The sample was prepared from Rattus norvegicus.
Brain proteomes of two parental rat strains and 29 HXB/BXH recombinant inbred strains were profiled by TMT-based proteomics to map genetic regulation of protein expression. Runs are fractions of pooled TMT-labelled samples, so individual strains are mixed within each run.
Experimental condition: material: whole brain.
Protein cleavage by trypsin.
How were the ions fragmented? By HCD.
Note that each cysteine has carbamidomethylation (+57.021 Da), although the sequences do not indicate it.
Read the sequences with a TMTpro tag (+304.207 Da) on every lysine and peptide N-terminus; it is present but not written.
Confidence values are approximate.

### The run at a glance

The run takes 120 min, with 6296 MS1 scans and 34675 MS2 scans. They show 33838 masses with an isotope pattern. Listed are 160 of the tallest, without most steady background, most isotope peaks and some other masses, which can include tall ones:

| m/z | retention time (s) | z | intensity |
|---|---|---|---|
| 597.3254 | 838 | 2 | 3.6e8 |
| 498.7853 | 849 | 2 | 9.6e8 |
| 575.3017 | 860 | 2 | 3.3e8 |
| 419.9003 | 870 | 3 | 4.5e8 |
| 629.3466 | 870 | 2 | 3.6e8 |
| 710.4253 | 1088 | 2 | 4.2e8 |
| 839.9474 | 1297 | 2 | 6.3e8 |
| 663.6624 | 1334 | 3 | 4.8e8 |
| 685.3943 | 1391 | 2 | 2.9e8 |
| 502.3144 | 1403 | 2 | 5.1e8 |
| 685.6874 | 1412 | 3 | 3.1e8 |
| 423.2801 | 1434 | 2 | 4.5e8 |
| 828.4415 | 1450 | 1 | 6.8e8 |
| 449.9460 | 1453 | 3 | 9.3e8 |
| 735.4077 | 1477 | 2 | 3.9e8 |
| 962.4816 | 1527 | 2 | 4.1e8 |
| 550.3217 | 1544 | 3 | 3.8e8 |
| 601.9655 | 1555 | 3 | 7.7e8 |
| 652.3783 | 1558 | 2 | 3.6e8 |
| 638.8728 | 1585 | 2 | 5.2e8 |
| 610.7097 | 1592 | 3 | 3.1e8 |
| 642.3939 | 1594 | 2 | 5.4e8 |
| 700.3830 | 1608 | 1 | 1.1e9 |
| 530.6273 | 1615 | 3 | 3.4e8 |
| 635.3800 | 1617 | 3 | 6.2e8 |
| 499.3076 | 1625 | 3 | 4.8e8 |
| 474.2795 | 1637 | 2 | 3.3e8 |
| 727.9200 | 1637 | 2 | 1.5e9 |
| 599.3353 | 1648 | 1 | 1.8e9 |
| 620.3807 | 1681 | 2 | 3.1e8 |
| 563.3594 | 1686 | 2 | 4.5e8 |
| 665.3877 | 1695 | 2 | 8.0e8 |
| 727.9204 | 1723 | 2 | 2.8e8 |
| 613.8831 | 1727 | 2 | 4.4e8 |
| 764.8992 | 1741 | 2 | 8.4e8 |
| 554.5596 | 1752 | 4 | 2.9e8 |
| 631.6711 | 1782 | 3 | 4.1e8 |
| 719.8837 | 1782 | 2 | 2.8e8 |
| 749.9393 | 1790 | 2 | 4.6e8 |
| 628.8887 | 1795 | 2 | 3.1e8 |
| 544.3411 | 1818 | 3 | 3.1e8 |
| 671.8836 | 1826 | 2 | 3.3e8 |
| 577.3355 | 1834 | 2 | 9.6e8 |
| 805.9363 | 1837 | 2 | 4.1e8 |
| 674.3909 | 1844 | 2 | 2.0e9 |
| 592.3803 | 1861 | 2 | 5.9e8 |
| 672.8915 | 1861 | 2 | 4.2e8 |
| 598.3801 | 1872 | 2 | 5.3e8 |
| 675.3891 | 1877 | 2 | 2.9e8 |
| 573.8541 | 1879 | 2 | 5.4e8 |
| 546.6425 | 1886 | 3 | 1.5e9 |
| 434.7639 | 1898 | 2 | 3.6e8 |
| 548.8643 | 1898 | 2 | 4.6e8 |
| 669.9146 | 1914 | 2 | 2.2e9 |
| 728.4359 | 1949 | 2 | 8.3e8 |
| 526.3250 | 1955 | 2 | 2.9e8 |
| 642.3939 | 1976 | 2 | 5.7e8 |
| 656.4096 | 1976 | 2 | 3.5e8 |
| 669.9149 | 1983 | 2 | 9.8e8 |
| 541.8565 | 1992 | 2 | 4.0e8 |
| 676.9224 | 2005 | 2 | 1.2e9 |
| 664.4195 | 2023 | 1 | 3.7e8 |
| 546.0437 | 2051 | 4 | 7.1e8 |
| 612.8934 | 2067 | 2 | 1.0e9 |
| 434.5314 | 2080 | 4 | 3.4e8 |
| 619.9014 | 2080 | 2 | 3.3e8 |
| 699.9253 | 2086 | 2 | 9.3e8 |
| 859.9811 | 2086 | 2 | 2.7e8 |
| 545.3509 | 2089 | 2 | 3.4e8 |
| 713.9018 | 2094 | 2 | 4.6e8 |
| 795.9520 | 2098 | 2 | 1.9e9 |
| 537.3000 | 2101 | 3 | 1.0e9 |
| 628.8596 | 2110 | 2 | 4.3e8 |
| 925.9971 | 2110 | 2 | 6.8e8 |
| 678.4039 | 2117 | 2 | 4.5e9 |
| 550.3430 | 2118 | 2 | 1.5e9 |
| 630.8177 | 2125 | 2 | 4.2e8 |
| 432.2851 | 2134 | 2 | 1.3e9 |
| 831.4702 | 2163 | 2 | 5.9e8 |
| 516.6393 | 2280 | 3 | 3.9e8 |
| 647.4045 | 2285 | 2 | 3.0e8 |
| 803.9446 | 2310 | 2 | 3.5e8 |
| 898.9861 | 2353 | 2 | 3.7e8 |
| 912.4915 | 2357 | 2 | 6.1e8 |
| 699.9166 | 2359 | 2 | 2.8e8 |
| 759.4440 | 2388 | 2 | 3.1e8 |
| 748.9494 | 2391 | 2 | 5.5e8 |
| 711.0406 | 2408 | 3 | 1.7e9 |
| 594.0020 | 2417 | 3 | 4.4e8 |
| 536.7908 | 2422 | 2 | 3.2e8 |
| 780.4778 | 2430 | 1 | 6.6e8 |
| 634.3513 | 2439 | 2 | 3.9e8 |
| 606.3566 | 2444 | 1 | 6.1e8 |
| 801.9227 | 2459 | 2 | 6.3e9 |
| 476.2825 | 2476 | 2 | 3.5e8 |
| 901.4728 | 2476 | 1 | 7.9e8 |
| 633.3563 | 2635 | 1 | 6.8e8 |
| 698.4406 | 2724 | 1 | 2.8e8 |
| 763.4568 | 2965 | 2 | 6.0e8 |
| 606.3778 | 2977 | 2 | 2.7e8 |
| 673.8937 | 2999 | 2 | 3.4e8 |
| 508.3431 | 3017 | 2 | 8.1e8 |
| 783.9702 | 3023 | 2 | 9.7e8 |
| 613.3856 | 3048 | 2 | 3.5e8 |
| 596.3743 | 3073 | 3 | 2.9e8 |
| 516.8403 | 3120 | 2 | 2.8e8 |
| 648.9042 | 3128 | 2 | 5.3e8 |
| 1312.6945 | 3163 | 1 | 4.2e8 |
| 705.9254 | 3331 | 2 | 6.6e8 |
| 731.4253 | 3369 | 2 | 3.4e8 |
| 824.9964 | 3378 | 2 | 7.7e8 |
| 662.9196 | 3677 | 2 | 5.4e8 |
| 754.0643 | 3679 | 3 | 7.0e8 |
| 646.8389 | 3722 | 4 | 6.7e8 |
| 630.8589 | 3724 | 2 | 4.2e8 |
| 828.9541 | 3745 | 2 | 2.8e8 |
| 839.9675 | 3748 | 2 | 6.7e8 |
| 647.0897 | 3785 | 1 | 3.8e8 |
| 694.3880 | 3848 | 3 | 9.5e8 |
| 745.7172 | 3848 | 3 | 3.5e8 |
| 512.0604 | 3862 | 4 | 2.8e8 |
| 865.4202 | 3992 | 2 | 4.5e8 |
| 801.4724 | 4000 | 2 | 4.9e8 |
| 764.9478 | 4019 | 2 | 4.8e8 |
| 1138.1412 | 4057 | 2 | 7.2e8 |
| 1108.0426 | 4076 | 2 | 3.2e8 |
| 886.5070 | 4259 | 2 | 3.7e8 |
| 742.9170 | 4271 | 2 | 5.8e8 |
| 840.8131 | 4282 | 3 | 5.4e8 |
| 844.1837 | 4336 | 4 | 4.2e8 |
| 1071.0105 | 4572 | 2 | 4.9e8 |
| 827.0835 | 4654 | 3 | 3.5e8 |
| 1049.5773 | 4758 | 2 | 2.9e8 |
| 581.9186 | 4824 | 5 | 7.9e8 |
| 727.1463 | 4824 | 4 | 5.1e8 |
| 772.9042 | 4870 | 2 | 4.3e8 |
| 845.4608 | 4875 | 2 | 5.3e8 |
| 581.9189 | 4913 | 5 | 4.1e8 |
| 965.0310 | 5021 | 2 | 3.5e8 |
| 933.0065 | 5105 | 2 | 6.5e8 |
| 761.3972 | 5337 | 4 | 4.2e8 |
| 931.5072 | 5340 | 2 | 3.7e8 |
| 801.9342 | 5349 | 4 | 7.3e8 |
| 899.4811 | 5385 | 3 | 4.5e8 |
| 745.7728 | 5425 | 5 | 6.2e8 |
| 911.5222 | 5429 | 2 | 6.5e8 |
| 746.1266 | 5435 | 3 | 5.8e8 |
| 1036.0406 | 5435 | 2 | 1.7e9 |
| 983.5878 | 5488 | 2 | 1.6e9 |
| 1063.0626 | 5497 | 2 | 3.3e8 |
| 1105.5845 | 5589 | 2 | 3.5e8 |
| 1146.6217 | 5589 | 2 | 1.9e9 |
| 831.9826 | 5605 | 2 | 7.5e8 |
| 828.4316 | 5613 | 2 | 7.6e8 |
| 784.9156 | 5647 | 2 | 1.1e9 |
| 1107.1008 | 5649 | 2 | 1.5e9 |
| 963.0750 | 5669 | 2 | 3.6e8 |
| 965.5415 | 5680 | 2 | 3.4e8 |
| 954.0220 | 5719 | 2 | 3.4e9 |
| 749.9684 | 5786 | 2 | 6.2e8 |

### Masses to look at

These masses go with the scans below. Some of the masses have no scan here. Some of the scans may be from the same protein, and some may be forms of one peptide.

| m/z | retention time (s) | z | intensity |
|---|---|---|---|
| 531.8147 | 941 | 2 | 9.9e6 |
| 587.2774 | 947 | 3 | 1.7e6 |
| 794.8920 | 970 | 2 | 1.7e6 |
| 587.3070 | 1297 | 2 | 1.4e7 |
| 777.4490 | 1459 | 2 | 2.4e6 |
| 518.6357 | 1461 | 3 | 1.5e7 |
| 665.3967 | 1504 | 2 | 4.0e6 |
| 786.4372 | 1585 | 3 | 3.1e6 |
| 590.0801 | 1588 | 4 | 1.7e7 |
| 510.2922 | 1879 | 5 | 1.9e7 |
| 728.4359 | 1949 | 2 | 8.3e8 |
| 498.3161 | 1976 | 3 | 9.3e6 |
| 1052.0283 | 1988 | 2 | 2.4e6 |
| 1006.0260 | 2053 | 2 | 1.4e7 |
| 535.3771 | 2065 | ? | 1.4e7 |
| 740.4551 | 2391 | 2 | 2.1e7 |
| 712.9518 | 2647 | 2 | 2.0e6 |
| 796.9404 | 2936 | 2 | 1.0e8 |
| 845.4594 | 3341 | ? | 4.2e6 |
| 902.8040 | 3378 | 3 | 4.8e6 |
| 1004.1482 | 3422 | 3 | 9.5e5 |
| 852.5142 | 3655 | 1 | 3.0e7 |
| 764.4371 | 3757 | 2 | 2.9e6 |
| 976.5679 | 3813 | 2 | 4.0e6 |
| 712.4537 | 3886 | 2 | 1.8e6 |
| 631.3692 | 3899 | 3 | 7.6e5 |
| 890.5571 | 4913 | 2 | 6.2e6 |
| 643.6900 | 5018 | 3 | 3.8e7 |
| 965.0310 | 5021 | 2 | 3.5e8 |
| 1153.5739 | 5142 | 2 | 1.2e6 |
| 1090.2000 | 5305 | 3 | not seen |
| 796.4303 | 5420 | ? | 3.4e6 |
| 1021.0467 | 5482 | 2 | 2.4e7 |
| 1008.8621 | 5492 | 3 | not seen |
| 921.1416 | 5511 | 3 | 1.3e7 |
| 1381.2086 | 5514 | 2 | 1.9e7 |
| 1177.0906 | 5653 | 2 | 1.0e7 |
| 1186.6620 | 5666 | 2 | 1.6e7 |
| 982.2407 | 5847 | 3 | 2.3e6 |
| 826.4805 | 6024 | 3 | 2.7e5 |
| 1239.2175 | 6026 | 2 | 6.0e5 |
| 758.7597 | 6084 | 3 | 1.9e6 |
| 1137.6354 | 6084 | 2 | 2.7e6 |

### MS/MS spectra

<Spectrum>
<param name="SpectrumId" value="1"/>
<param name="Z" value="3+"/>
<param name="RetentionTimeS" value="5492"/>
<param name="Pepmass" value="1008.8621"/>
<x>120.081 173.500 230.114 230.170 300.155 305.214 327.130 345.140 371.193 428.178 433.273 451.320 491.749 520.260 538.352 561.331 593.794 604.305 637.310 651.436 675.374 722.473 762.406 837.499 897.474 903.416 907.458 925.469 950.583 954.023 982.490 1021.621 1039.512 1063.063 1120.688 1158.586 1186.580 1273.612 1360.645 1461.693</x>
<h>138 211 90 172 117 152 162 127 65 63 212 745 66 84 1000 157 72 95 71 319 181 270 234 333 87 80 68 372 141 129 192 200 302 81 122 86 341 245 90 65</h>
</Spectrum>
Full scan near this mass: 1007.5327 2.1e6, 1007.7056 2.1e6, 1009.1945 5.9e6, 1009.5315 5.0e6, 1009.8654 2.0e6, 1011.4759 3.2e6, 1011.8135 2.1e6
Marked peaks:
451.320  y(1) +K
538.352  y(2) +S
651.436  y(3) +L
722.473  y(4) +A
837.499  y(5) +D
950.583  y(6) +L
1021.621  y(7) +A
1120.688  y(8) +V
433.273  b(1) +Q
561.331  b(2) +Q
675.374  b(3) +N
762.406  b(4) +S
925.469  b(5) +Y
982.490  b(6) +G
1039.512  b(7) +G
1186.580  b(8) +F
1273.612  b(9) +S
1360.645  b(10) +S
1461.693  b(11) +T
907.458  b(5)-H2O
897.474  a(5)
1158.586  a(8)
230.114  internal-TQ
300.155  internal-ALD
327.130  internal-TQD-H2O
345.140  internal-TQD
371.193  internal-ALDA
120.081  Imm-F
305.214  tag ion
Suggested sequence: QQNSYGGFSSTQDTVVALDALSK [0.99]

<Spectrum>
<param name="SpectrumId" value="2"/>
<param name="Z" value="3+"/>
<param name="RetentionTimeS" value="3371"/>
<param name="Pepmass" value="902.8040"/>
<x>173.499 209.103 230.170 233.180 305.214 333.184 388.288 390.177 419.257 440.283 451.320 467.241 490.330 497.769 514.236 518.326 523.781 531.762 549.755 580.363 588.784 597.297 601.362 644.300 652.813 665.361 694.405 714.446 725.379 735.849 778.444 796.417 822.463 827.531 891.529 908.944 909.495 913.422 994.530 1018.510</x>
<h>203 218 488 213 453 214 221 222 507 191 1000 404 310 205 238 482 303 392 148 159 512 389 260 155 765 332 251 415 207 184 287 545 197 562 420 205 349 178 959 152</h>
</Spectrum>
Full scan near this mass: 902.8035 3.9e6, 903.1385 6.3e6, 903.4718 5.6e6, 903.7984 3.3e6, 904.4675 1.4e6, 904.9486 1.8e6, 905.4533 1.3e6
Marked peaks:
451.320  y(1) +K
580.363  y(2) +E
694.405  y(3) +N
822.463  y(4) +Q
909.495  y(5) +S
523.781  y(6)++ +H
419.257  b(1) +N
518.326  b(2) +V
665.361  b(3) +M(ox)
778.444  b(4) +L
891.529  b(5) +L
601.362  b(3)-CH4SO
714.446  b(4)-CH4SO
827.531  b(5)-CH4SO
490.330  a(2)
305.214  tag ion
Suggested sequence: NVM(ox)LLPVGSADDGAHSQNEK [0.99]

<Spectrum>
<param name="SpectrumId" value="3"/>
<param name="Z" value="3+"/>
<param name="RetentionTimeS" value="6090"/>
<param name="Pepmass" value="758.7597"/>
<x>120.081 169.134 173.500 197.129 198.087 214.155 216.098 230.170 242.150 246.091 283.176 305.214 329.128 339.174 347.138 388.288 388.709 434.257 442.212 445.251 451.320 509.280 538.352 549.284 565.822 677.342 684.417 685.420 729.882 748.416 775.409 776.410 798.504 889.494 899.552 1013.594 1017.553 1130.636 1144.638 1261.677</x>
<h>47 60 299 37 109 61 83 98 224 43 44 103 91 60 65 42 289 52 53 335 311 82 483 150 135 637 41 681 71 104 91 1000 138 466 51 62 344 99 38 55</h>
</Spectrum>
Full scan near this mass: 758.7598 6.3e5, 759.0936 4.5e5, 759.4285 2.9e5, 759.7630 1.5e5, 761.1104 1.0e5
Marked peaks:
451.320  y(1) +K
538.352  y(2) +S
685.420  y(3) +F
798.504  y(4) +I
899.552  y(5) +T
1013.594  y(6) +N
1144.638  y(7) +M
434.257  b(1) +E
549.284  b(2) +D
677.342  b(3) +Q
776.410  b(4) +V
889.494  b(5) +I
1017.553  b(6) +Q
1130.636  b(7) +L
1261.677  b(8) +M
748.416  a(4)
198.087  internal-NT-H2O
214.155  internal-IQ-CO
216.098  internal-NT
242.150  internal-IQ
246.091  internal-MN
329.128  internal-MNT-H2O
347.138  internal-MNT
120.081  Imm-F
305.214  tag ion
Suggested sequence: EDQVIQLMNTIFSK [0.99]

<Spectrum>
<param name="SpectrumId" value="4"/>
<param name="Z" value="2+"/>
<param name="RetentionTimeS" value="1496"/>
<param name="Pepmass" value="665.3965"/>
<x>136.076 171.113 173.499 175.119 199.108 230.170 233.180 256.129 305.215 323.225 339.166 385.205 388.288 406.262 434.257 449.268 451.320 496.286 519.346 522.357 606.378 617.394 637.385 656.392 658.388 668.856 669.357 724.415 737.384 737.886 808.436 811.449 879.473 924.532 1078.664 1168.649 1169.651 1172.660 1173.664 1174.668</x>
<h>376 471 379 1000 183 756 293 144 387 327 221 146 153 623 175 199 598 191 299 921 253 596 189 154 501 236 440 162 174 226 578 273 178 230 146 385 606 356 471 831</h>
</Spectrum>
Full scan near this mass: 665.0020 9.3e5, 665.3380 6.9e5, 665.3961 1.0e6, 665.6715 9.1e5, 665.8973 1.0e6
Marked peaks:
451.320  y(1) +K
522.357  y(2) +A
637.385  y(3) +D
724.415  y(4) +S
811.449  y(5) +S
924.532  y(6) +L
406.262  b(1) +T
519.346  b(2) +L
606.378  b(3) +S
808.436  b(5) +SD
879.473  b(6) +A
656.392  precursor-H2O++
305.215  tag ion
Suggested sequence: TLSSDAK [0.99]

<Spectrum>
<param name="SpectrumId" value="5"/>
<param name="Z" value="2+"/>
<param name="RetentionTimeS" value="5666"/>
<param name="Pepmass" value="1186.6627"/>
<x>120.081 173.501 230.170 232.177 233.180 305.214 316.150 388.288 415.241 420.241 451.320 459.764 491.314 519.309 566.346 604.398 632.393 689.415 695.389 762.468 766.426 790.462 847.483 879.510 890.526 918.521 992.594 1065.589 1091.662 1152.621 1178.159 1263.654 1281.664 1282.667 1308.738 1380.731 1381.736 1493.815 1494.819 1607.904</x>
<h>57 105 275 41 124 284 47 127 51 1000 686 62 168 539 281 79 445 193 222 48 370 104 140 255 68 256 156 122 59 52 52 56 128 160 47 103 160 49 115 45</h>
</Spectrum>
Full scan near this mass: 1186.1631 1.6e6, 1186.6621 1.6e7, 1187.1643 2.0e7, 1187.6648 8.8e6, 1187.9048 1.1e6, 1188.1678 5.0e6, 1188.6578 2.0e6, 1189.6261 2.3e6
Marked peaks:
451.320  y(1) +K
566.346  y(2) +D
695.389  y(3) +E
766.426  y(4) +A
879.510  y(5) +L
992.594  y(6) +I
1091.662  y(7) +V
420.241  b(1) +D
519.309  b(2) +V
632.393  b(3) +L
689.415  b(4) +G
790.462  b(5) +T
847.483  b(6) +G
918.521  b(7) +A
1065.589  b(8) +F
1152.621  b(9) +S
1281.664  b(10) +E
1380.731  b(11) +V
1493.815  b(12) +I
1263.654  b(10)-H2O
491.314  a(2)
604.398  a(3)
762.468  a(5)
890.526  a(7)
1178.159  precursor-NH3++
316.150  internal-SEV
120.081  Imm-F
305.214  tag ion
1282.667  b(10) M+1
1381.736  b(11) M+1
Suggested sequence: DVLGTGAFSEVILAEDK [0.99]

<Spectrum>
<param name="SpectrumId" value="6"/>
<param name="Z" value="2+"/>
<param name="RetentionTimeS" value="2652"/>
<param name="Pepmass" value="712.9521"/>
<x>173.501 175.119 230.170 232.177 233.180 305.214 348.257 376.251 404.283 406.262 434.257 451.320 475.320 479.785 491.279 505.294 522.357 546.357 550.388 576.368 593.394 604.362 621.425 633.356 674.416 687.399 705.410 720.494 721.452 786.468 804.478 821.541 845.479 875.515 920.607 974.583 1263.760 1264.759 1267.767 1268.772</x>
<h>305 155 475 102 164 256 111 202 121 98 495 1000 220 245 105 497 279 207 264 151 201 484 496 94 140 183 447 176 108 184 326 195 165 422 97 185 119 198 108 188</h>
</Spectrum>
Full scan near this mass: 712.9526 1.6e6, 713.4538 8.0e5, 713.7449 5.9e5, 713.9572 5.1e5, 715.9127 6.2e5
Marked peaks:
451.320  y(1) +K
550.388  y(2) +V
621.425  y(3) +A
720.494  y(4) +V
821.541  y(5) +T
920.607  y(6) +V
434.257  b(1) +E
505.294  b(2) +A
604.362  b(3) +V
705.410  b(4) +T
804.478  b(5) +V
875.515  b(6) +A
974.583  b(7) +V
687.399  b(4)-H2O
786.468  b(5)-H2O
406.262  a(1)
576.368  a(3)
305.214  tag ion
Suggested sequence: EAVTVAVK [0.99]

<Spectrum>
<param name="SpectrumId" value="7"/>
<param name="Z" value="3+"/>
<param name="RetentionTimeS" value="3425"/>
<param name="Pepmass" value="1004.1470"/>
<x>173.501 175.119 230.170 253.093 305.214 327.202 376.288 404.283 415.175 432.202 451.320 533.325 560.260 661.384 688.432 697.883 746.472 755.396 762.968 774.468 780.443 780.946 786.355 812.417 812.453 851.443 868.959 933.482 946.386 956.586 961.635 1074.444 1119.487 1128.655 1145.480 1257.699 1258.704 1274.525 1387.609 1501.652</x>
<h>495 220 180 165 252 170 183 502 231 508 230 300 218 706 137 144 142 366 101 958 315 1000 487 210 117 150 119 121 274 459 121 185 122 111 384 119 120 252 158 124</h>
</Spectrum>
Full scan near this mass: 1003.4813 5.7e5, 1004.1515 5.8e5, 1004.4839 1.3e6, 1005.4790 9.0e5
Marked peaks:
175.119  y(1) +R
432.202  y(3) +PC
560.260  y(4) +Q
786.355  y(6) +PE
946.386  y(7) +C
1074.444  y(8) +Q
1145.480  y(9) +A
1274.525  y(10) +E
1387.609  y(11) +L
1501.652  y(12) +N
404.283  b(1) +V
533.325  b(2) +E
661.384  b(3) +Q
774.468  b(4) +L
1128.655  b(8)
1257.699  b(9) +E
697.883  b(10)++ +H
755.396  b(11)++ +D
812.417  b(12)++ +N
868.959  b(13)++ +L
933.482  b(14)++ +E
415.175  y(3)-NH3
376.288  a(1)
746.472  a(4)
253.093  internal-HD
305.214  tag ion
1258.704  b(9) M+1
Suggested sequence: VEQLPSGLEHDNLEAQCPEQPCR [0.99]

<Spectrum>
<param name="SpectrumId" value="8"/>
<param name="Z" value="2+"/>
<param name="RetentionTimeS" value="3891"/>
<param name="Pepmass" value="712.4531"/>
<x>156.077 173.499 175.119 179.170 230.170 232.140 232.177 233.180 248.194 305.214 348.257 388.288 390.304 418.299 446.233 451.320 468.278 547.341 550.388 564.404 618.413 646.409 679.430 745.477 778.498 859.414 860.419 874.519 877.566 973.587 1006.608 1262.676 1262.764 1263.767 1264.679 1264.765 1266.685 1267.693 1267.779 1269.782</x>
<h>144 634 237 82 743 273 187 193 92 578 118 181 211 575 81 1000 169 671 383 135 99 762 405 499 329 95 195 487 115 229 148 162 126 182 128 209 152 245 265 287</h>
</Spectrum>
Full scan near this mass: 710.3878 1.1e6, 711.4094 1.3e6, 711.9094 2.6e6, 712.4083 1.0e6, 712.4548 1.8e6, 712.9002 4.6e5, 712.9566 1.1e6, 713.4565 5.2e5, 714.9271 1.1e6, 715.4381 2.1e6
Marked peaks:
451.320  y(1) +K
550.388  y(2) +V
679.430  y(3) +E
778.498  y(4) +V
877.566  y(5) +V
1006.608  y(6) +E
418.299  b(1) +L
547.341  b(2) +E
646.409  b(3) +V
745.477  b(4) +V
874.519  b(5) +E
973.587  b(6) +V
390.304  a(1)
618.413  a(3)
305.214  tag ion
Suggested sequence: LEVVEVK [0.99]

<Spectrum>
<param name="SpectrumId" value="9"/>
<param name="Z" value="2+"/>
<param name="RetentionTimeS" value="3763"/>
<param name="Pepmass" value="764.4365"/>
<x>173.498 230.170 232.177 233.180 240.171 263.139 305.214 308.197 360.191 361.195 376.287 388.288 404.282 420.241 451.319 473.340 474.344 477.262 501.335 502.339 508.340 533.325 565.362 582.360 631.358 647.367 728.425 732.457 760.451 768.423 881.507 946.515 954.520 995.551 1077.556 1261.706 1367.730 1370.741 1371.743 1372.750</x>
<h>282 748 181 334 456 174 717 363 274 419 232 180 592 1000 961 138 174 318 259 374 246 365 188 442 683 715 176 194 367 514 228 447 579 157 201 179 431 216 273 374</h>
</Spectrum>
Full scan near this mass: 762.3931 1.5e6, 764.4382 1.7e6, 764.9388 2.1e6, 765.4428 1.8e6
Marked peaks:
451.319  y(1) +K
582.360  y(2) +M
768.423  y(4) +GE
881.507  y(5) +L
995.551  y(6) +N
420.241  b(1) +D
533.325  b(2) +L
647.367  b(3) +N
760.451  b(4) +L
946.515  b(6) +GE
1077.556  b(7) +M
732.457  a(4)
305.214  tag ion
Suggested sequence: DLNLGEMK [0.99]

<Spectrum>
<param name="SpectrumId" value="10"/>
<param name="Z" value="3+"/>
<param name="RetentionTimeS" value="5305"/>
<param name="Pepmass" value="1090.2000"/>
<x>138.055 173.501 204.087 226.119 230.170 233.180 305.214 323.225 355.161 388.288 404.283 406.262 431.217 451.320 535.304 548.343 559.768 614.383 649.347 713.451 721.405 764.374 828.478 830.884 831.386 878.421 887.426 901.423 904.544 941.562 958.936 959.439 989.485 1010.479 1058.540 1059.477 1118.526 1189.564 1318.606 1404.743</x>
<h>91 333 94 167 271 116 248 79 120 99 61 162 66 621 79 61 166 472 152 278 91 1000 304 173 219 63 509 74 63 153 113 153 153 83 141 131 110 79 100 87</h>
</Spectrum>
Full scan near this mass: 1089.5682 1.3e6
Marked peaks:
451.320  y(1) +K
614.383  y(2) +Y
713.451  y(3) +V
828.478  y(4) +D
941.562  y(5) +L
406.262  b(1) +T
535.304  b(2) +E
649.347  b(3) +N
764.374  b(4) +D
989.485  b(6) +PQ
1118.526  b(7) +E
1189.564  b(8) +A
1318.606  b(9) +E
226.119  internal-PQ
355.161  internal-PQE
305.214  tag ion
Suggested sequence: TENDPQEAESEM(ox)ALDAEFLDVYK [0.90]

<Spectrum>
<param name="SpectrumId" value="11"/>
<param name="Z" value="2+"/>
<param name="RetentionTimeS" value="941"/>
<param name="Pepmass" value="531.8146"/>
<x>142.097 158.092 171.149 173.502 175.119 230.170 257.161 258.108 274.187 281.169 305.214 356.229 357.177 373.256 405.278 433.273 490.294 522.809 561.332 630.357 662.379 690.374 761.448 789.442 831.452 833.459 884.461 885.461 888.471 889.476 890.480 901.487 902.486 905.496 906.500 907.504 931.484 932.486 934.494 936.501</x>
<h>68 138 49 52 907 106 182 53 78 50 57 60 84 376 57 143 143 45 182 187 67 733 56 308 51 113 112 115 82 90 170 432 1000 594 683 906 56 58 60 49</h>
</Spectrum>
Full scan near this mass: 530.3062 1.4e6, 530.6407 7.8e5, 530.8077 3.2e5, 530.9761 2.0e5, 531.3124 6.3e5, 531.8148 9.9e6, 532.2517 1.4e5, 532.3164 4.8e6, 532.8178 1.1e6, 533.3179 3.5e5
Marked peaks:
175.119  y(1) +R
274.187  y(2) +V
373.256  y(3) +V
630.357  y(6) +GAE
433.273  b(1) +Q
490.294  b(2) +G
561.332  b(3) +A
690.374  b(4) +E
789.442  b(5) +V
158.092  y(1)-NH3
257.161  y(2)-NH3
356.229  y(3)-NH3
405.278  a(1)
662.379  a(4)
761.448  a(5)
522.809  precursor-H2O++
258.108  internal-GAE
357.177  internal-GAEV
305.214  tag ion
Suggested sequence: QGAEVVR [0.99]

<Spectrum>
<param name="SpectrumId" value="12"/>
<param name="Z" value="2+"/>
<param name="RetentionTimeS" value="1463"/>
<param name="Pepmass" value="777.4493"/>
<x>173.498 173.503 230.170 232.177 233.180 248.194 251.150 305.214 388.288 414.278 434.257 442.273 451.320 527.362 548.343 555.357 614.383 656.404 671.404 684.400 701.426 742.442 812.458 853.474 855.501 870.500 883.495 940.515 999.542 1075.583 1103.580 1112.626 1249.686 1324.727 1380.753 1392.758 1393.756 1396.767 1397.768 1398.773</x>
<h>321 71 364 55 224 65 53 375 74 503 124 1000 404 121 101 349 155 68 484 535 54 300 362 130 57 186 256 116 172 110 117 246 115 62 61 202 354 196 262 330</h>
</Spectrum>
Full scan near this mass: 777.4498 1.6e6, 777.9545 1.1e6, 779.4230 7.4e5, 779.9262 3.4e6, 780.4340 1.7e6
Marked peaks:
451.320  y(1) +K
614.383  y(2) +Y
671.404  y(3) +G
742.442  y(4) +A
870.500  y(5) +Q
999.542  y(6) +E
1112.626  y(7) +L
442.273  b(1) +H
555.357  b(2) +L
684.400  b(3) +E
812.458  b(4) +Q
883.495  b(5) +A
940.515  b(6) +G
1103.580  b(7) +Y
853.474  y(5)-NH3
414.278  a(1)
527.362  a(2)
656.404  a(3)
855.501  a(5)
1075.583  a(7)
305.214  tag ion
Suggested sequence: HLEQAGYK [0.99]

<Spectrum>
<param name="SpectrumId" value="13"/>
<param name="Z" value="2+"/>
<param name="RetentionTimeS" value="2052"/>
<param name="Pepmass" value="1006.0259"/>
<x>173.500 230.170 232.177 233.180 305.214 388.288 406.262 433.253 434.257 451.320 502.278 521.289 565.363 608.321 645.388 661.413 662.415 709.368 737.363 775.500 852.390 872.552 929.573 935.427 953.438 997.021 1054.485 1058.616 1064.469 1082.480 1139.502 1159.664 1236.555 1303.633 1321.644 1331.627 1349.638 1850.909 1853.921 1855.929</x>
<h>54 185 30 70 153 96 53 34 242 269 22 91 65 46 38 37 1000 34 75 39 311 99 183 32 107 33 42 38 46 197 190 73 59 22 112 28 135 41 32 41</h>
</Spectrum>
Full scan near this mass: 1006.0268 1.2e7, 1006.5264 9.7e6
Marked peaks:
451.320  y(1) +K
565.363  y(2) +N
662.415  y(3) +P
775.500  y(4) +L
872.552  y(5) +P
929.573  y(6) +G
1058.616  y(7) +E
1159.664  y(8) +T
434.257  b(1) +E
521.289  b(2) +S
608.321  b(3) +S
737.363  b(4) +E
852.390  b(5) +D
953.438  b(6) +T
1082.480  b(7) +E
1139.502  b(8) +G
1236.555  b(9) +P
1349.638  b(10) +L
645.388  y(3)-NH3
935.427  b(6)-H2O
1064.469  b(7)-H2O
1331.627  b(10)-H2O
406.262  a(1)
709.368  a(4)
1054.485  a(7)
1321.644  a(10)
997.021  precursor-H2O++
305.214  tag ion
Suggested sequence: ESSEDTEGPLPNK [0.99]

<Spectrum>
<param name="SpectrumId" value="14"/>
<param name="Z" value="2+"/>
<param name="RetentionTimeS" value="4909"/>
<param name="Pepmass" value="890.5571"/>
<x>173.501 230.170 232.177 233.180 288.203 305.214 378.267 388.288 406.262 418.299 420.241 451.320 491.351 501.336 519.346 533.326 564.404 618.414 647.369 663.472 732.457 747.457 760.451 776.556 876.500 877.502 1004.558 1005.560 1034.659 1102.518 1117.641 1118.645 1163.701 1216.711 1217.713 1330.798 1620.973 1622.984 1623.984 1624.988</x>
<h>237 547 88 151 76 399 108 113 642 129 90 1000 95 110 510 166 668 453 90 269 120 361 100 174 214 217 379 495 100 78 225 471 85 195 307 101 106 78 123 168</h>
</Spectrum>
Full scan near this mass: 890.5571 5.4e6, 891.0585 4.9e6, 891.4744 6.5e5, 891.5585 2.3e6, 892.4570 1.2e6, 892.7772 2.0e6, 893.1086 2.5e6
Marked peaks:
451.320  y(1) +K
564.404  y(2) +L
663.472  y(3) +V
776.556  y(4) +L
406.262  b(1) +T
519.346  b(2) +I
618.414  b(3) +V
747.457  b(4) +E
876.500  b(5) +E
1004.558  b(6) +Q
1117.641  b(7) +L
1216.711  b(8) +V
501.336  b(2)-H2O
378.267  a(1)
491.351  a(2)
305.214  tag ion
877.502  b(5) M+1
Suggested sequence: TIVEEQLVLK [0.99]

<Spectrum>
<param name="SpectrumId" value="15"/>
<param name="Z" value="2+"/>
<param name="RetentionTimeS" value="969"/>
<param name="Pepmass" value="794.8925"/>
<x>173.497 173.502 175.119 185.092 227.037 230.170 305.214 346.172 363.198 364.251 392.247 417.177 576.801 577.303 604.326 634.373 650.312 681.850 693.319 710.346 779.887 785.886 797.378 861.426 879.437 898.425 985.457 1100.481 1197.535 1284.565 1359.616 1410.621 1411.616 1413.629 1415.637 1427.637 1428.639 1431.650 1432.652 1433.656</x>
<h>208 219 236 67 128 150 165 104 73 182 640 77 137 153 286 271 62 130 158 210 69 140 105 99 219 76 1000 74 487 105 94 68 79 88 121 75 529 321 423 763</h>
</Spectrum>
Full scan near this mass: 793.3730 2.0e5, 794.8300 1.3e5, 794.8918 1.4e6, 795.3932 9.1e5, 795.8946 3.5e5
Marked peaks:
175.119  y(1) +R
363.198  y(3) +ST
710.346  y(6) +PSY
797.378  y(7) +S
898.425  y(8) +T
985.457  y(9) +S
1100.481  y(10) +D
1197.535  y(11) +P
392.247  b(1) +S
604.326  b(3) +PD
879.437  b(6) +STS
346.172  y(3)-NH3
693.319  y(6)-NH3
861.426  b(6)-H2O
364.251  a(1)
785.886  precursor-H2O++
185.092  internal-SP
305.214  tag ion
Suggested sequence: SPDSTSPSYSTR [0.99]

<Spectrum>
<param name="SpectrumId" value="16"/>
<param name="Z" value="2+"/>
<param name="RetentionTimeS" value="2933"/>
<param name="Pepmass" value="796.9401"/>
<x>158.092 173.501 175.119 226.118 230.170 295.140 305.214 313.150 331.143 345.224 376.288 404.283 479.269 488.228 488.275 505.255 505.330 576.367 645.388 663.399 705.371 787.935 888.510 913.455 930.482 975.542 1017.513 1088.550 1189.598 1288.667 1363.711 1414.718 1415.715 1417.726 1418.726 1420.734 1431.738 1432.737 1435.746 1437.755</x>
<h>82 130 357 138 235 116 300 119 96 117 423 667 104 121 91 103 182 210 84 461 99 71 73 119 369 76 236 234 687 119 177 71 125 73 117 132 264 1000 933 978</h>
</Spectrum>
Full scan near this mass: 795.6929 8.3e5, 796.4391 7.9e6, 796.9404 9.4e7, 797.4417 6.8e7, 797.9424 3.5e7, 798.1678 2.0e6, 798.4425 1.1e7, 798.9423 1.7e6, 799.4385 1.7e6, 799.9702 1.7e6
Marked peaks:
175.119  y(1) +R
345.224  y(3) +GL
505.255  y(4) +C
705.371  y(6) +SL
930.482  y(8) +PQ
1017.513  y(9) +S
1088.550  y(10) +A
1189.598  y(11) +T
404.283  b(1) +V
505.330  b(2) +T
576.367  b(3) +A
663.399  b(4) +S
888.510  b(6) +PQ
975.542  b(7) +S
158.092  y(1)-NH3
488.228  y(4)-NH3
913.455  y(8)-NH3
645.388  b(4)-H2O
376.288  a(1)
787.935  precursor-H2O++
226.118  internal-PQ
295.140  internal-SPQ-H2O
313.150  internal-SPQ
331.143  internal-LCG
305.214  tag ion
Suggested sequence: VTASPQSLCGLR [0.99]

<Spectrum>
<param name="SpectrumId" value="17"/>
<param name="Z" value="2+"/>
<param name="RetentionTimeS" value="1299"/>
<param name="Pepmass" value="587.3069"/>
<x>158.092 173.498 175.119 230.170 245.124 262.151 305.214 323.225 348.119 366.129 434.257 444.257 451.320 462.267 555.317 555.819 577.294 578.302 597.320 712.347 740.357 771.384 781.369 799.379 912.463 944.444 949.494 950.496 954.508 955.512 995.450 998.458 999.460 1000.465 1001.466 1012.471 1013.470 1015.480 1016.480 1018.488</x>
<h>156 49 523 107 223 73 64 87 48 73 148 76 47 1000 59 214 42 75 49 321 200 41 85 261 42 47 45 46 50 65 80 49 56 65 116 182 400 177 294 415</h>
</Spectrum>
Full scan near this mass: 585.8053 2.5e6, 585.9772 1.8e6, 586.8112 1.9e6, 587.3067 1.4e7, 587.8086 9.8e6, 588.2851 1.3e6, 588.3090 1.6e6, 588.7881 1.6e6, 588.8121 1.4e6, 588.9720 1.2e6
Marked peaks:
175.119  y(1) +R
262.151  y(2) +S
462.267  y(4) +SI
577.294  y(5) +D
740.357  y(6) +Y
434.257  b(1) +E
597.320  b(2) +Y
712.347  b(3) +D
799.379  b(4) +S
912.463  b(5) +I
158.092  y(1)-NH3
245.124  y(2)-NH3
444.257  y(4)-H2O
781.369  b(4)-H2O
771.384  a(4)
578.302  precursor-H2O++
348.119  internal-YDS-H2O
366.129  internal-YDS
305.214  tag ion
Suggested sequence: EYDSISR [0.99]

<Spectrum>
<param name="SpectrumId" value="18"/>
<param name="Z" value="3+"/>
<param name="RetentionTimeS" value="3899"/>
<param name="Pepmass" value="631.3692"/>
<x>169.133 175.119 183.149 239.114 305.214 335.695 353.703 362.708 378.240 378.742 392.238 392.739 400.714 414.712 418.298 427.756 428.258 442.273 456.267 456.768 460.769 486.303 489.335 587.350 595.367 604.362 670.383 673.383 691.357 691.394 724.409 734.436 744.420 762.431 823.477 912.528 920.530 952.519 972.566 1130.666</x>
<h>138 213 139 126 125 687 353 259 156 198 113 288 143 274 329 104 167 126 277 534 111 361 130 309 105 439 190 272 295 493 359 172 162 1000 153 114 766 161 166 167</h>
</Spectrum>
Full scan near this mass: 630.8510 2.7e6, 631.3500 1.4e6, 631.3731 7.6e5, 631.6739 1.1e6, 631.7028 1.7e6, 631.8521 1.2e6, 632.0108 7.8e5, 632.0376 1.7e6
Marked peaks:
175.119  y(1) +R
486.303  y(4) +PTL
587.350  y(5) +T
724.409  y(6) +H
362.708  y(6)++
823.477  y(7) +V
920.530  y(8) +P
460.769  y(8)++
1130.666  y(10) +PL
418.298  b(1) +I
489.335  b(2) +A
604.362  b(3) +D
691.394  b(4) +S
762.431  b(5) +A
972.566  b(7) +PL
353.703  y(6)-H2O++
673.383  b(4)-H2O
744.420  b(5)-H2O
734.436  a(5)
239.114  internal-HT
305.214  tag ion
Suggested sequence: IADSAPLPVHTPTLR [0.99]

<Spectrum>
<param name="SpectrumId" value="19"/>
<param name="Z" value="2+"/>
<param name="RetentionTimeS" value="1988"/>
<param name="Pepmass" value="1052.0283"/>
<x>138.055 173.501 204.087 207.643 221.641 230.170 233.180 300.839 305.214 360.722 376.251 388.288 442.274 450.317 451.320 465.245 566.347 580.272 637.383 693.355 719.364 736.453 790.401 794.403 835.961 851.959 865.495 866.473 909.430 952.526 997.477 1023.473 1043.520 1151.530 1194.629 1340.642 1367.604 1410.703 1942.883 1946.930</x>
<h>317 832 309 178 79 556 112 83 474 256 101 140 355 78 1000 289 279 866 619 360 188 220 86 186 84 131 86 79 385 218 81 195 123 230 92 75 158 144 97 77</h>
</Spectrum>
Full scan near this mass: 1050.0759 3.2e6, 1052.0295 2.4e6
Marked peaks:
451.320  y(1) +K
566.347  y(2) +D
637.383  y(3) +A
736.453  y(4) +V
865.495  y(5) +E
952.526  y(6) +S
1194.629  y(8) +NQ
1410.703  y(10) +TD
465.245  b(1) +C
580.272  b(2) +D
693.355  b(3) +I
794.403  b(4) +T
909.430  b(5) +D
1023.473  b(6) +N
1151.530  b(7) +Q
1367.604  b(9) +SE
1043.520  precursor-NH3++
305.214  tag ion
Suggested sequence: CDITDNQSEVADK [0.99]

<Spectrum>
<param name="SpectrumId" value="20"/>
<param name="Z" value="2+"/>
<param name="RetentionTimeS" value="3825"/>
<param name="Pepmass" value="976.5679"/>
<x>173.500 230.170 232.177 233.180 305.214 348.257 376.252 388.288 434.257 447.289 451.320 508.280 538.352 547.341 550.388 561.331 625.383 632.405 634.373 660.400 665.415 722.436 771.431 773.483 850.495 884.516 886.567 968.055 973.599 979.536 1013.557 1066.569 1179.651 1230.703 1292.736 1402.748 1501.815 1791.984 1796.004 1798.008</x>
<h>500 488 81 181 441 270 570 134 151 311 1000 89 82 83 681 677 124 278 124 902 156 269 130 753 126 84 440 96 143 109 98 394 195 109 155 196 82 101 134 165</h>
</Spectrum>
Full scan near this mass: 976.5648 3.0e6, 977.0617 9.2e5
Marked peaks:
451.320  y(1) +K
550.388  y(2) +V
665.415  y(3) +D
722.436  y(4) +G
850.495  y(5) +Q
979.536  y(6) +E
1066.569  y(7) +S
1179.651  y(8) +L
1292.736  y(9) +L
376.252  b(1) +A
447.289  b(2) +A
561.331  b(3) +N
660.400  b(4) +V
773.483  b(5) +L
886.567  b(6) +L
973.599  b(7) +S
1230.703  b(9) +EQ
1402.748  b(11) +GD
1501.815  b(12) +V
348.257  a(1)
632.405  a(4)
968.055  precursor-NH3++
305.214  tag ion
Suggested sequence: AANVLLSEQGDVK [0.99]
Probably mixed in: ELSHLETTISSK, 2+, precursor 977.06. Ions: y(2) 538.352, b(2) 547.341, y(3) 625.383, b(3) 634.373, b(4) 771.431, b(5) 884.516, b(6) 1013.557

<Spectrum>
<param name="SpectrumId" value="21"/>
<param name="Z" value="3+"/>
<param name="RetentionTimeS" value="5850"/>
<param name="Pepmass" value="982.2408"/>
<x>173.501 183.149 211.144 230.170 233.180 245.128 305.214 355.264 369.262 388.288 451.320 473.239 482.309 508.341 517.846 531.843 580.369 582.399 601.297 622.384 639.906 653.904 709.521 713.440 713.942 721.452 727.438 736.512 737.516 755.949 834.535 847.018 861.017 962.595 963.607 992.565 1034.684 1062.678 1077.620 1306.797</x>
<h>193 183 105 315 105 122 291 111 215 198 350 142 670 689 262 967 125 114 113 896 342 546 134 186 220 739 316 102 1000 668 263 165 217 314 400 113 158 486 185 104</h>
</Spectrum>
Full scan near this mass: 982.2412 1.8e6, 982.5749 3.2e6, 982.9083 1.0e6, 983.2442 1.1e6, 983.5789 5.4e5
Marked peaks:
451.320  y(1) +K
508.341  y(2) +G
622.384  y(3) +N
721.452  y(4) +V
834.535  y(5) +I
962.595  y(7) +GA
1077.620  y(8) +D
737.516  b(1) +K
369.262  b(1)++
963.607  b(3) +PE
482.309  b(3)++
1062.678  b(4) +V
531.843  b(4)++
580.369  b(5)++ +P
1306.797  b(6) +F
653.904  b(6)++
727.438  b(7)++ +F
755.949  b(8)++ +G
861.017  b(10)++ +PL
709.521  a(1)
1034.684  a(4)
183.149  internal-PL-CO
211.144  internal-PL
245.128  internal-PF
473.239  internal-EVPF
601.297  internal-PLFDGA
305.214  tag ion
Suggested sequence: KPEVPFFGPLFDGAIVNGK [0.99]

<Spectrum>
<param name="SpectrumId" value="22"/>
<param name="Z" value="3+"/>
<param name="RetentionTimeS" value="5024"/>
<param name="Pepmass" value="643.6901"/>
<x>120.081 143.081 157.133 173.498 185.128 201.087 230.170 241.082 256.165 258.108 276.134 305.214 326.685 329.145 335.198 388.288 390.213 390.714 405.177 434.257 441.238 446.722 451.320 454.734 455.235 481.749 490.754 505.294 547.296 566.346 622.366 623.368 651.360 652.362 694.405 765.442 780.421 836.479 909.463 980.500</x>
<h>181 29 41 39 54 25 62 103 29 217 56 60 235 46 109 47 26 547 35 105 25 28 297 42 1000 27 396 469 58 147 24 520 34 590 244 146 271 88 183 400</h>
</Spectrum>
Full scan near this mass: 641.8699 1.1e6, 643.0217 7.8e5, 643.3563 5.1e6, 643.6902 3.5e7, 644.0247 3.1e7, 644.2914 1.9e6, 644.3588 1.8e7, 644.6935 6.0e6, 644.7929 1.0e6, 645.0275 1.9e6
Marked peaks:
451.320  y(1) +K
566.346  y(2) +D
623.368  y(3) +G
694.405  y(4) +A
765.442  y(5) +A
836.479  y(6) +A
434.257  b(1) +E
505.294  b(2) +A
652.362  b(3) +F
780.421  b(4) +Q
909.463  b(5) +E
980.500  b(6) +A
143.081  internal-AA
157.133  internal-AL-CO
185.128  internal-AL
201.087  internal-EA
256.165  internal-ALA
258.108  internal-QE
276.134  internal-FQ
329.145  internal-QEA
405.177  internal-FQE
120.081  Imm-F
305.214  tag ion
Suggested sequence: EAFQEALAAAGDK [0.99]

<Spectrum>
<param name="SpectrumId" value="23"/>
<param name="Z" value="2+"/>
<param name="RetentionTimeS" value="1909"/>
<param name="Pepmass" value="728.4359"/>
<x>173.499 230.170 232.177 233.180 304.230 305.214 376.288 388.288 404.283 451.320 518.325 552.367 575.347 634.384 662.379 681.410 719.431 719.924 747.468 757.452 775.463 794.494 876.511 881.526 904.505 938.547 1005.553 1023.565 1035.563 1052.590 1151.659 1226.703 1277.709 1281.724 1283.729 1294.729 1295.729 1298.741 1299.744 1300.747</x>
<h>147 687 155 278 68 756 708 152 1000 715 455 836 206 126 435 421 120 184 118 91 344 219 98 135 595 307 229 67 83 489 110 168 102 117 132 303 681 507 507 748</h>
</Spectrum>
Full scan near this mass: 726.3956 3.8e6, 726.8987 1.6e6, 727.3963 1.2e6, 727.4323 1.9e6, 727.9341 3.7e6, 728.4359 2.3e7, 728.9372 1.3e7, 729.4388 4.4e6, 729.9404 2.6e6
Marked peaks:
451.320  y(1) +K
552.367  y(2) +T
681.410  y(3) +E
794.494  y(4) +L
881.526  y(5) +S
938.547  y(6) +G
1052.590  y(7) +N
404.283  b(1) +V
518.325  b(2) +N
575.347  b(3) +G
662.379  b(4) +S
775.463  b(5) +L
904.505  b(6) +E
1005.553  b(7) +T
1035.563  y(7)-NH3
757.452  b(5)-H2O
376.288  a(1)
634.384  a(4)
747.468  a(5)
876.511  a(6)
719.431  precursor-H2O++
719.924  precursor-NH3++
305.214  tag ion
Suggested sequence: VNGSLETK [0.99]

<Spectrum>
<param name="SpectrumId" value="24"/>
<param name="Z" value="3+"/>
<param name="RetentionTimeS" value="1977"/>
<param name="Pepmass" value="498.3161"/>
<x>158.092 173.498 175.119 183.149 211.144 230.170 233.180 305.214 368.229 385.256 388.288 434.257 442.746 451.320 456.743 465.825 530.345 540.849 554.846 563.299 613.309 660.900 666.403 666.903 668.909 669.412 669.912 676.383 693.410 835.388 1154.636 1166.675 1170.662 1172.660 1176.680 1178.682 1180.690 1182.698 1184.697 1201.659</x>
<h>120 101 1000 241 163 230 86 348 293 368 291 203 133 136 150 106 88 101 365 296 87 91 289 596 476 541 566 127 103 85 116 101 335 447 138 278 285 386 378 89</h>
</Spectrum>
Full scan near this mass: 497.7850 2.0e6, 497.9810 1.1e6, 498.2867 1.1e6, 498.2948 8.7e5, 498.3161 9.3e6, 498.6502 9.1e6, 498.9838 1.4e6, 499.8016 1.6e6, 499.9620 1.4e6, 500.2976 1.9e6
Marked peaks:
175.119  y(1) +R
385.256  y(3) +PI
465.825  y(5)++ +LK
530.345  y(6)++ +E
434.257  b(1) +E
563.299  b(2) +E
676.383  b(3) +L
554.846  b(4)++ +K
158.092  y(1)-NH3
368.229  y(3)-NH3
305.214  tag ion
Suggested sequence: EELKPIR [0.99]

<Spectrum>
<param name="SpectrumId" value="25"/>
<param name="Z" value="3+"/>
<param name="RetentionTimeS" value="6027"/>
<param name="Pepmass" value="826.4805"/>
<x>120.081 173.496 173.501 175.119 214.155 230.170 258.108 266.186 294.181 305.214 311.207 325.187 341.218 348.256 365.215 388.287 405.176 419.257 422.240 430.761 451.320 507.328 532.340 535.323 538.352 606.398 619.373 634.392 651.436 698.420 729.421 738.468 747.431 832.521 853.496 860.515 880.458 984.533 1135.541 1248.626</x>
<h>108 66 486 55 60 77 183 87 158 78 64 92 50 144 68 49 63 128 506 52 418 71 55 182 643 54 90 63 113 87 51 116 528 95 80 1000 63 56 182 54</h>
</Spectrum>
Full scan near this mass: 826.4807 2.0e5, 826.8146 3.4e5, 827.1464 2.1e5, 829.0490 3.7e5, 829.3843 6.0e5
Marked peaks:
451.320  y(1) +K
538.352  y(2) +S
651.436  y(3) +L
738.468  y(4) +S
853.496  y(5) +D
984.533  y(6) +M
419.257  b(1) +N
532.340  b(2) +L
619.373  b(3) +S
747.431  b(4) +Q
860.515  b(5) +L
729.421  b(4)-H2O
832.521  a(5)
294.181  internal-PPV
325.187  internal-PVQ
341.218  internal-VQI
422.240  internal-PPVQ
535.323  internal-PPVQI
634.392  internal-PPVQIV
305.214  tag ion
Suggested sequence: NLSQLPPVQIVMDSLSK [0.99]

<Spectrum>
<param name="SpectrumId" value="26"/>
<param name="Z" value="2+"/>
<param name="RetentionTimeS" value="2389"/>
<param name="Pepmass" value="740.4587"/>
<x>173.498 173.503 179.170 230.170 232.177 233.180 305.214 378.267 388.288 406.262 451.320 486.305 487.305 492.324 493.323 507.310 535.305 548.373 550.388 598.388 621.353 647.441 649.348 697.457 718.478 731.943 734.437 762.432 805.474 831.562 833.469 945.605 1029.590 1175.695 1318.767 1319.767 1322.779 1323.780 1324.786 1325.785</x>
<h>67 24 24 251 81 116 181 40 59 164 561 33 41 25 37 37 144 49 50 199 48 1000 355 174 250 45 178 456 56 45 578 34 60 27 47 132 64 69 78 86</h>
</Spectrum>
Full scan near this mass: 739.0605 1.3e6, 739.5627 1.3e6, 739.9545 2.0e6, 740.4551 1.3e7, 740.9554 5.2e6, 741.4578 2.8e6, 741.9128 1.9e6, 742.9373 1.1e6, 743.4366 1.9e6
Marked peaks:
451.320  y(1) +K
550.388  y(2) +V
647.441  y(3) +P
718.478  y(4) +A
831.562  y(5) +L
945.605  y(6) +N
406.262  b(1) +T
535.305  b(2) +E
649.348  b(3) +N
762.432  b(4) +L
833.469  b(5) +A
1029.590  b(7) +PV
378.267  a(1)
507.310  a(2)
621.353  a(3)
734.437  a(4)
805.474  a(5)
731.943  precursor-NH3++
305.214  tag ion
Suggested sequence: TENLAPVK [0.90]

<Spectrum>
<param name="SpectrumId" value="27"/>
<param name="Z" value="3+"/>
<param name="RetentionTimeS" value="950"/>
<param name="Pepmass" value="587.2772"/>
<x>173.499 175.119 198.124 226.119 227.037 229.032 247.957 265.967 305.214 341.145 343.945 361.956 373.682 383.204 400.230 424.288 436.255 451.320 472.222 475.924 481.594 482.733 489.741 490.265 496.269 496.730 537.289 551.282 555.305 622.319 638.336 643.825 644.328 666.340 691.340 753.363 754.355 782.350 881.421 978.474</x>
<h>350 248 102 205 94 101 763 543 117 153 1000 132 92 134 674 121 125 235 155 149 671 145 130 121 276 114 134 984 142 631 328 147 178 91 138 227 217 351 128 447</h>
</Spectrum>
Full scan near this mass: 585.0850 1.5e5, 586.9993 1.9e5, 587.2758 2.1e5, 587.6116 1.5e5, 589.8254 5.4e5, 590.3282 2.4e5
Marked peaks:
175.119  y(1) +R
400.230  y(3) +PQ
537.289  y(4) +H
638.336  y(5) +T
753.363  y(6) +D
881.421  y(7) +Q
978.474  y(8) +P
489.741  y(8)++
436.255  b(1) +M
551.282  b(2) +D
622.319  b(3) +A
782.350  b(4) +C
383.204  y(3)-NH3
754.355  a(4)
198.124  internal-PQ-CO
226.119  internal-PQ
341.145  internal-PQD
305.214  tag ion
Suggested sequence: MDACPQDTHPQR [0.99]

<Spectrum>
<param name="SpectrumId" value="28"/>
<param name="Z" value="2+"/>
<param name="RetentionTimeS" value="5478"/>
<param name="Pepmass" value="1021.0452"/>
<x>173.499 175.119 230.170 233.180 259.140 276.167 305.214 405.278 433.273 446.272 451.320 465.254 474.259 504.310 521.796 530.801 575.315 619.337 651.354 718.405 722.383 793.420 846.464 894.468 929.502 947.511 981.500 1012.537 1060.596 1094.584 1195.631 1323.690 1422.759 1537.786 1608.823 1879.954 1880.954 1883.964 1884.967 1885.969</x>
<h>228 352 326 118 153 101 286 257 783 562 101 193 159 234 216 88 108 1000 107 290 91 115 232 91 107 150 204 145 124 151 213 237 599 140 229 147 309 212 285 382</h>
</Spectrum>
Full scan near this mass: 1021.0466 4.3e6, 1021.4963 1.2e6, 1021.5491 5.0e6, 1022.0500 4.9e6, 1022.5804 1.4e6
Marked peaks:
175.119  y(1) +R
276.167  y(2) +T
446.272  y(4) +AV
575.315  y(5) +E
722.383  y(6) +F
793.420  y(7) +A
894.468  y(8) +T
981.500  y(9) +S
1094.584  y(10) +L
1195.631  y(11) +T
1323.690  y(12) +Q
1422.759  y(13) +V
1537.786  y(14) +D
1608.823  y(15) +A
433.273  b(1) +Q
504.310  b(2) +A
619.337  b(3) +D
718.405  b(4) +V
846.464  b(5) +Q
947.511  b(6) +T
1060.596  b(7) +L
259.140  y(2)-NH3
929.502  b(6)-H2O
405.278  a(1)
1012.537  precursor-NH3++
305.214  tag ion
Suggested sequence: QADVQTLSTAFEAVTR [0.99]

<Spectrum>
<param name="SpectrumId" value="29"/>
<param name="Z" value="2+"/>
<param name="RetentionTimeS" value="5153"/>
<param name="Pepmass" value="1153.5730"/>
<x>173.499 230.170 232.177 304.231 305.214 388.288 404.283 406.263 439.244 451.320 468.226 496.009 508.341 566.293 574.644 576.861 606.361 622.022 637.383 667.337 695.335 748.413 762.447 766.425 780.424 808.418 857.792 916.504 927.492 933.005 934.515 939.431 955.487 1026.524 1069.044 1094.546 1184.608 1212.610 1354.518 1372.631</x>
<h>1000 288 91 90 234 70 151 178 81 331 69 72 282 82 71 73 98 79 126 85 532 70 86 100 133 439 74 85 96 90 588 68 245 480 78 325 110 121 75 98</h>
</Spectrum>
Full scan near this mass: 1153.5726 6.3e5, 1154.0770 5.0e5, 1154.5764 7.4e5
Marked peaks:
451.320  y(1) +K
508.341  y(2) +G
637.383  y(3) +E
766.425  y(4) +E
934.515  y(6) +PA
1094.546  y(7) +C
406.263  b(1) +T
566.293  b(2) +C
695.335  b(3) +E
808.418  b(4) +I
955.487  b(5) +F
1026.524  b(6) +A
1212.610  b(7) +W
1372.631  b(8) +C
748.413  y(4)-H2O
916.504  y(6)-H2O
667.337  a(3)
780.424  a(4)
927.492  a(5)
1184.608  a(7)
305.214  tag ion
Suggested sequence: TCEIFAWCPAEEGK [0.99]

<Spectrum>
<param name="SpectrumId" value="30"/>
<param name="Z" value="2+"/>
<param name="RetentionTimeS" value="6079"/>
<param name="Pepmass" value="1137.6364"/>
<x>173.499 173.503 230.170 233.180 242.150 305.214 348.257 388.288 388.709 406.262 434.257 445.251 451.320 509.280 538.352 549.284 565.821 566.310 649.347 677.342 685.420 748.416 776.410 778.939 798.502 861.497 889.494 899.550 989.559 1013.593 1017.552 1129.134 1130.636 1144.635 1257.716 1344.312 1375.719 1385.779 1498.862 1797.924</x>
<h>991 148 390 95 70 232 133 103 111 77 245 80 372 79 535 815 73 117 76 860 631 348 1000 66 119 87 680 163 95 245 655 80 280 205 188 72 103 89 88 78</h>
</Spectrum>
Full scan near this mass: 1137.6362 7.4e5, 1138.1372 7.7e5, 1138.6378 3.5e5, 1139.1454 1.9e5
The same neutral mass as scan 3, in a different charge state and at about the same time. Shared peaks include scan 3's b(7), y(1), y(2), y(3), y(4), y(5), y(6) and y(7).
Marked peaks:
451.320  y(1) +K
538.352  y(2) +S
685.420  y(3) +F
798.502  y(4) +I
899.550  y(5) +T
1013.593  y(6) +N
1144.635  y(7) +M
1257.716  y(8) +L
1385.779  y(9) +Q
1498.862  y(10) +I
434.257  b(1) +E
549.284  b(2) +D
677.342  b(3) +Q
776.410  b(4) +V
889.494  b(5) +I
1017.552  b(6) +Q
1130.636  b(7) +L
1375.719  b(9) +MN
406.262  a(1)
649.347  a(3)
748.416  a(4)
861.497  a(5)
989.559  a(6)
242.150  internal-IQ
305.214  tag ion
Suggested sequence: EDQVIQLMNTIFSK [0.99]

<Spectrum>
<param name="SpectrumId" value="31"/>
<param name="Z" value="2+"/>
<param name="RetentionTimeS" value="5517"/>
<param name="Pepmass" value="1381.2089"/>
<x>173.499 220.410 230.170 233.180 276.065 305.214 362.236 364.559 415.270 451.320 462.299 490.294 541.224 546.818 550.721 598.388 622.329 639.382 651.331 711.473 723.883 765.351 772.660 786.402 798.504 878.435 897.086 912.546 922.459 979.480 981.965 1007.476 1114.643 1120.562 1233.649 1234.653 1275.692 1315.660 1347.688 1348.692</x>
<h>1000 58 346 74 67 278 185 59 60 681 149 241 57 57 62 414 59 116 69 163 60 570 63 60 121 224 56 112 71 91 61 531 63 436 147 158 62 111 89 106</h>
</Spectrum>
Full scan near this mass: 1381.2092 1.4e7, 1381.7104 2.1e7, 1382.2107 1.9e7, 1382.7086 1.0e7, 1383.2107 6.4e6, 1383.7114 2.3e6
Marked peaks:
451.320  y(1) +K
598.388  y(2) +F
711.473  y(3) +L
798.504  y(4) +S
912.546  y(5) +N
1315.660  y(8) +CNE
362.236  b(1) +G
490.294  b(2) +Q
765.351  b(4) +CD
878.435  b(5) +L
1007.476  b(6) +E
1120.562  b(7) +L
1233.649  b(8) +I
1347.688  b(9) +N
462.299  a(2)
622.329  a(3)
979.480  a(6)
276.065  internal-CD
305.214  tag ion
1234.653  b(8) M+1
1348.692  b(9) M+1
Suggested sequence: GQCDLELINVCNENSLFK [0.99]

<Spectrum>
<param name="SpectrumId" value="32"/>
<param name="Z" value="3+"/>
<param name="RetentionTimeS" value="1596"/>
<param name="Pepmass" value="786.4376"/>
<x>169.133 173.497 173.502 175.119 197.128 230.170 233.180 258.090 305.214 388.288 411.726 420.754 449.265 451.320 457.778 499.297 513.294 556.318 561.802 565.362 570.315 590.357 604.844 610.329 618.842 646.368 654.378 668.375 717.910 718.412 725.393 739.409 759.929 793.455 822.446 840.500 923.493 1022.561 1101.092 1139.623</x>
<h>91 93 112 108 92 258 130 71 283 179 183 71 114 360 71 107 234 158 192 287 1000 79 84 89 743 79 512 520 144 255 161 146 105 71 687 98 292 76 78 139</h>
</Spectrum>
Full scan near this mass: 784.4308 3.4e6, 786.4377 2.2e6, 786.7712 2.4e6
Marked peaks:
451.320  y(1) +K
565.362  y(2) +N
725.393  y(3) +C
822.446  y(4) +P
411.726  y(4)++
923.493  y(5) +T
1022.561  y(6) +V
590.357  b(2) +RE
840.500  b(4) +LH
420.754  b(4)++
449.265  b(5)++ +G
513.294  b(6)++ +Q
1139.623  b(7) +N
570.315  b(7)++
618.842  b(8)++ +P
668.375  b(9)++ +V
717.910  b(10)++ +V
561.802  b(7)-NH3++
610.329  b(8)-NH3++
169.133  internal-PV-CO
197.128  internal-PV
258.090  internal-PC
305.214  tag ion
Suggested sequence: RELHGQNPVVTPCNK [0.99]

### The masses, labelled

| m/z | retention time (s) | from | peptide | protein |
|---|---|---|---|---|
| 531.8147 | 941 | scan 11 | QGAEVVR | Nmral1 |
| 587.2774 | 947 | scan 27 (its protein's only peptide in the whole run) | MDACPQDTHPQR | Jph3 (rests on one peptide) |
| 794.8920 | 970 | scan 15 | SPDSTSPSYSTR | Trappc12 |
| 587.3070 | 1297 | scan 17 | EYDSISR | Napa |
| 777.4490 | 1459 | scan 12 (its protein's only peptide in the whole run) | HLEQAGYK | Pmm2 (rests on one peptide) |
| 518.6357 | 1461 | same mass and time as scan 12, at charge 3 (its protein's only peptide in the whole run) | HLEQAGYK | Pmm2 (rests on one peptide) |
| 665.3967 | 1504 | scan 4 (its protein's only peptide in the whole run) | TLSSDAK | Akt3 (rests on one peptide) |
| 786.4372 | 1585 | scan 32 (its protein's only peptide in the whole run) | RELHGQNPVVTPCNK | Cpsf6 (rests on one peptide) |
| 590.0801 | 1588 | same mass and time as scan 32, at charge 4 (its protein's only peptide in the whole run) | RELHGQNPVVTPCNK | Cpsf6 (rests on one peptide) |
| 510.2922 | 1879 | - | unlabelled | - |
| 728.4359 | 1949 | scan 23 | VNGSLETK | Vdac1 |
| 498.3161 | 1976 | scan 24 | EELKPIR | Cpt1a |
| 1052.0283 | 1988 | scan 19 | CDITDNQSEVADK | Nup93 |
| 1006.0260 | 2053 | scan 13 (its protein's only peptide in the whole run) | ESSEDTEGPLPNK | Son (rests on one peptide) |
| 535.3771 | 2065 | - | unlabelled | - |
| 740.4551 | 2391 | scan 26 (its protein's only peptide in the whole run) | TENLAPVK | Fez1 (rests on one peptide) |
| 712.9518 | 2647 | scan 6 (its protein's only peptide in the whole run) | EAVTVAVK | Fgfr2 (rests on one peptide) |
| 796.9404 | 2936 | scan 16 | VTASPQSLCGLR | A1i3 (or a close relative) |
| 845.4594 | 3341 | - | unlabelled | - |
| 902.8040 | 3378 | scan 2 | NVM(ox)LLPVGSADDGAHSQNEK | Cndp2 |
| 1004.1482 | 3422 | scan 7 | VEQLPSGLEHDNLEAQCPEQPCR | Pdxdc1 |
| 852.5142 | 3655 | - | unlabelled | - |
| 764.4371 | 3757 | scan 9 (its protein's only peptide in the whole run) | DLNLGEMK | Pdcd4 (rests on one peptide) |
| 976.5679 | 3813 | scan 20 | AANVLLSEQGDVK | a variant or close relative of Stk24 |
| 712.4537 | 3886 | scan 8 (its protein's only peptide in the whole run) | LEVVEVK | Ptprm (rests on one peptide) |
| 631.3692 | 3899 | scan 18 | IADSAPLPVHTPTLR | Cdc42bpa |
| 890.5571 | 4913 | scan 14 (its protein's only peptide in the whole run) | TIVEEQLVLK | Acad9 (rests on one peptide) |
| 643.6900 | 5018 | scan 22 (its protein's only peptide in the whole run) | EAFQEALAAAGDK | Txn (rests on one peptide) |
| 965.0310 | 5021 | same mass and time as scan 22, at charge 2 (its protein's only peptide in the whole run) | EAFQEALAAAGDK | Txn (rests on one peptide) |
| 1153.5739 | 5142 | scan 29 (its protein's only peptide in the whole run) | TCEIFAWCPAEEGK | P2rx7 (rests on one peptide) |
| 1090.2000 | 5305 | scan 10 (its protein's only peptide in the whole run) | TENDPQEAESEM(ox)ALDAEFLDVYK | Rabl6 (rests on one peptide) |
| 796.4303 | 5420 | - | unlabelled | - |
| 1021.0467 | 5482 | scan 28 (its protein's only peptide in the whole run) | QADVQTLSTAFEAVTR | Pitpnm1 (rests on one peptide) |
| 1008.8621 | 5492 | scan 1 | QQNSYGGFSSTQDTVVALDALSK | A1i3 |
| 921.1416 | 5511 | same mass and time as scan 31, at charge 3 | GQCDLELINVCNENSLFK | Cltc |
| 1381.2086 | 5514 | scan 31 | GQCDLELINVCNENSLFK | Cltc |
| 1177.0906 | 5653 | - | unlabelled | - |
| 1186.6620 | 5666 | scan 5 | DVLGTGAFSEVILAEDK | Camk1 |
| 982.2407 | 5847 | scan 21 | KPEVPFFGPLFDGAIVNGK | Ralgapa1 |
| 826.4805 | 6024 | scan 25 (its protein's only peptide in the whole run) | NLSQLPPVQIVMDSLSK | Adhfe1 (rests on one peptide) |
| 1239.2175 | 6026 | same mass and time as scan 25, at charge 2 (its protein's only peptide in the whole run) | NLSQLPPVQIVMDSLSK | Adhfe1 (rests on one peptide) |
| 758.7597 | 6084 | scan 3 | EDQVIQLMNTIFSK | Rpn2 |
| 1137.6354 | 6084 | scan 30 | EDQVIQLMNTIFSK | Rpn2 |

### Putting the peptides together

- Scans 1 and 16: 2 peptides of Alpha-1-inhibitor 3 (A1i3, P14046). These scans cover residues 587-598 and 1244-1266 of its 1477 residues. 1 of the peptides could also come from a close relative.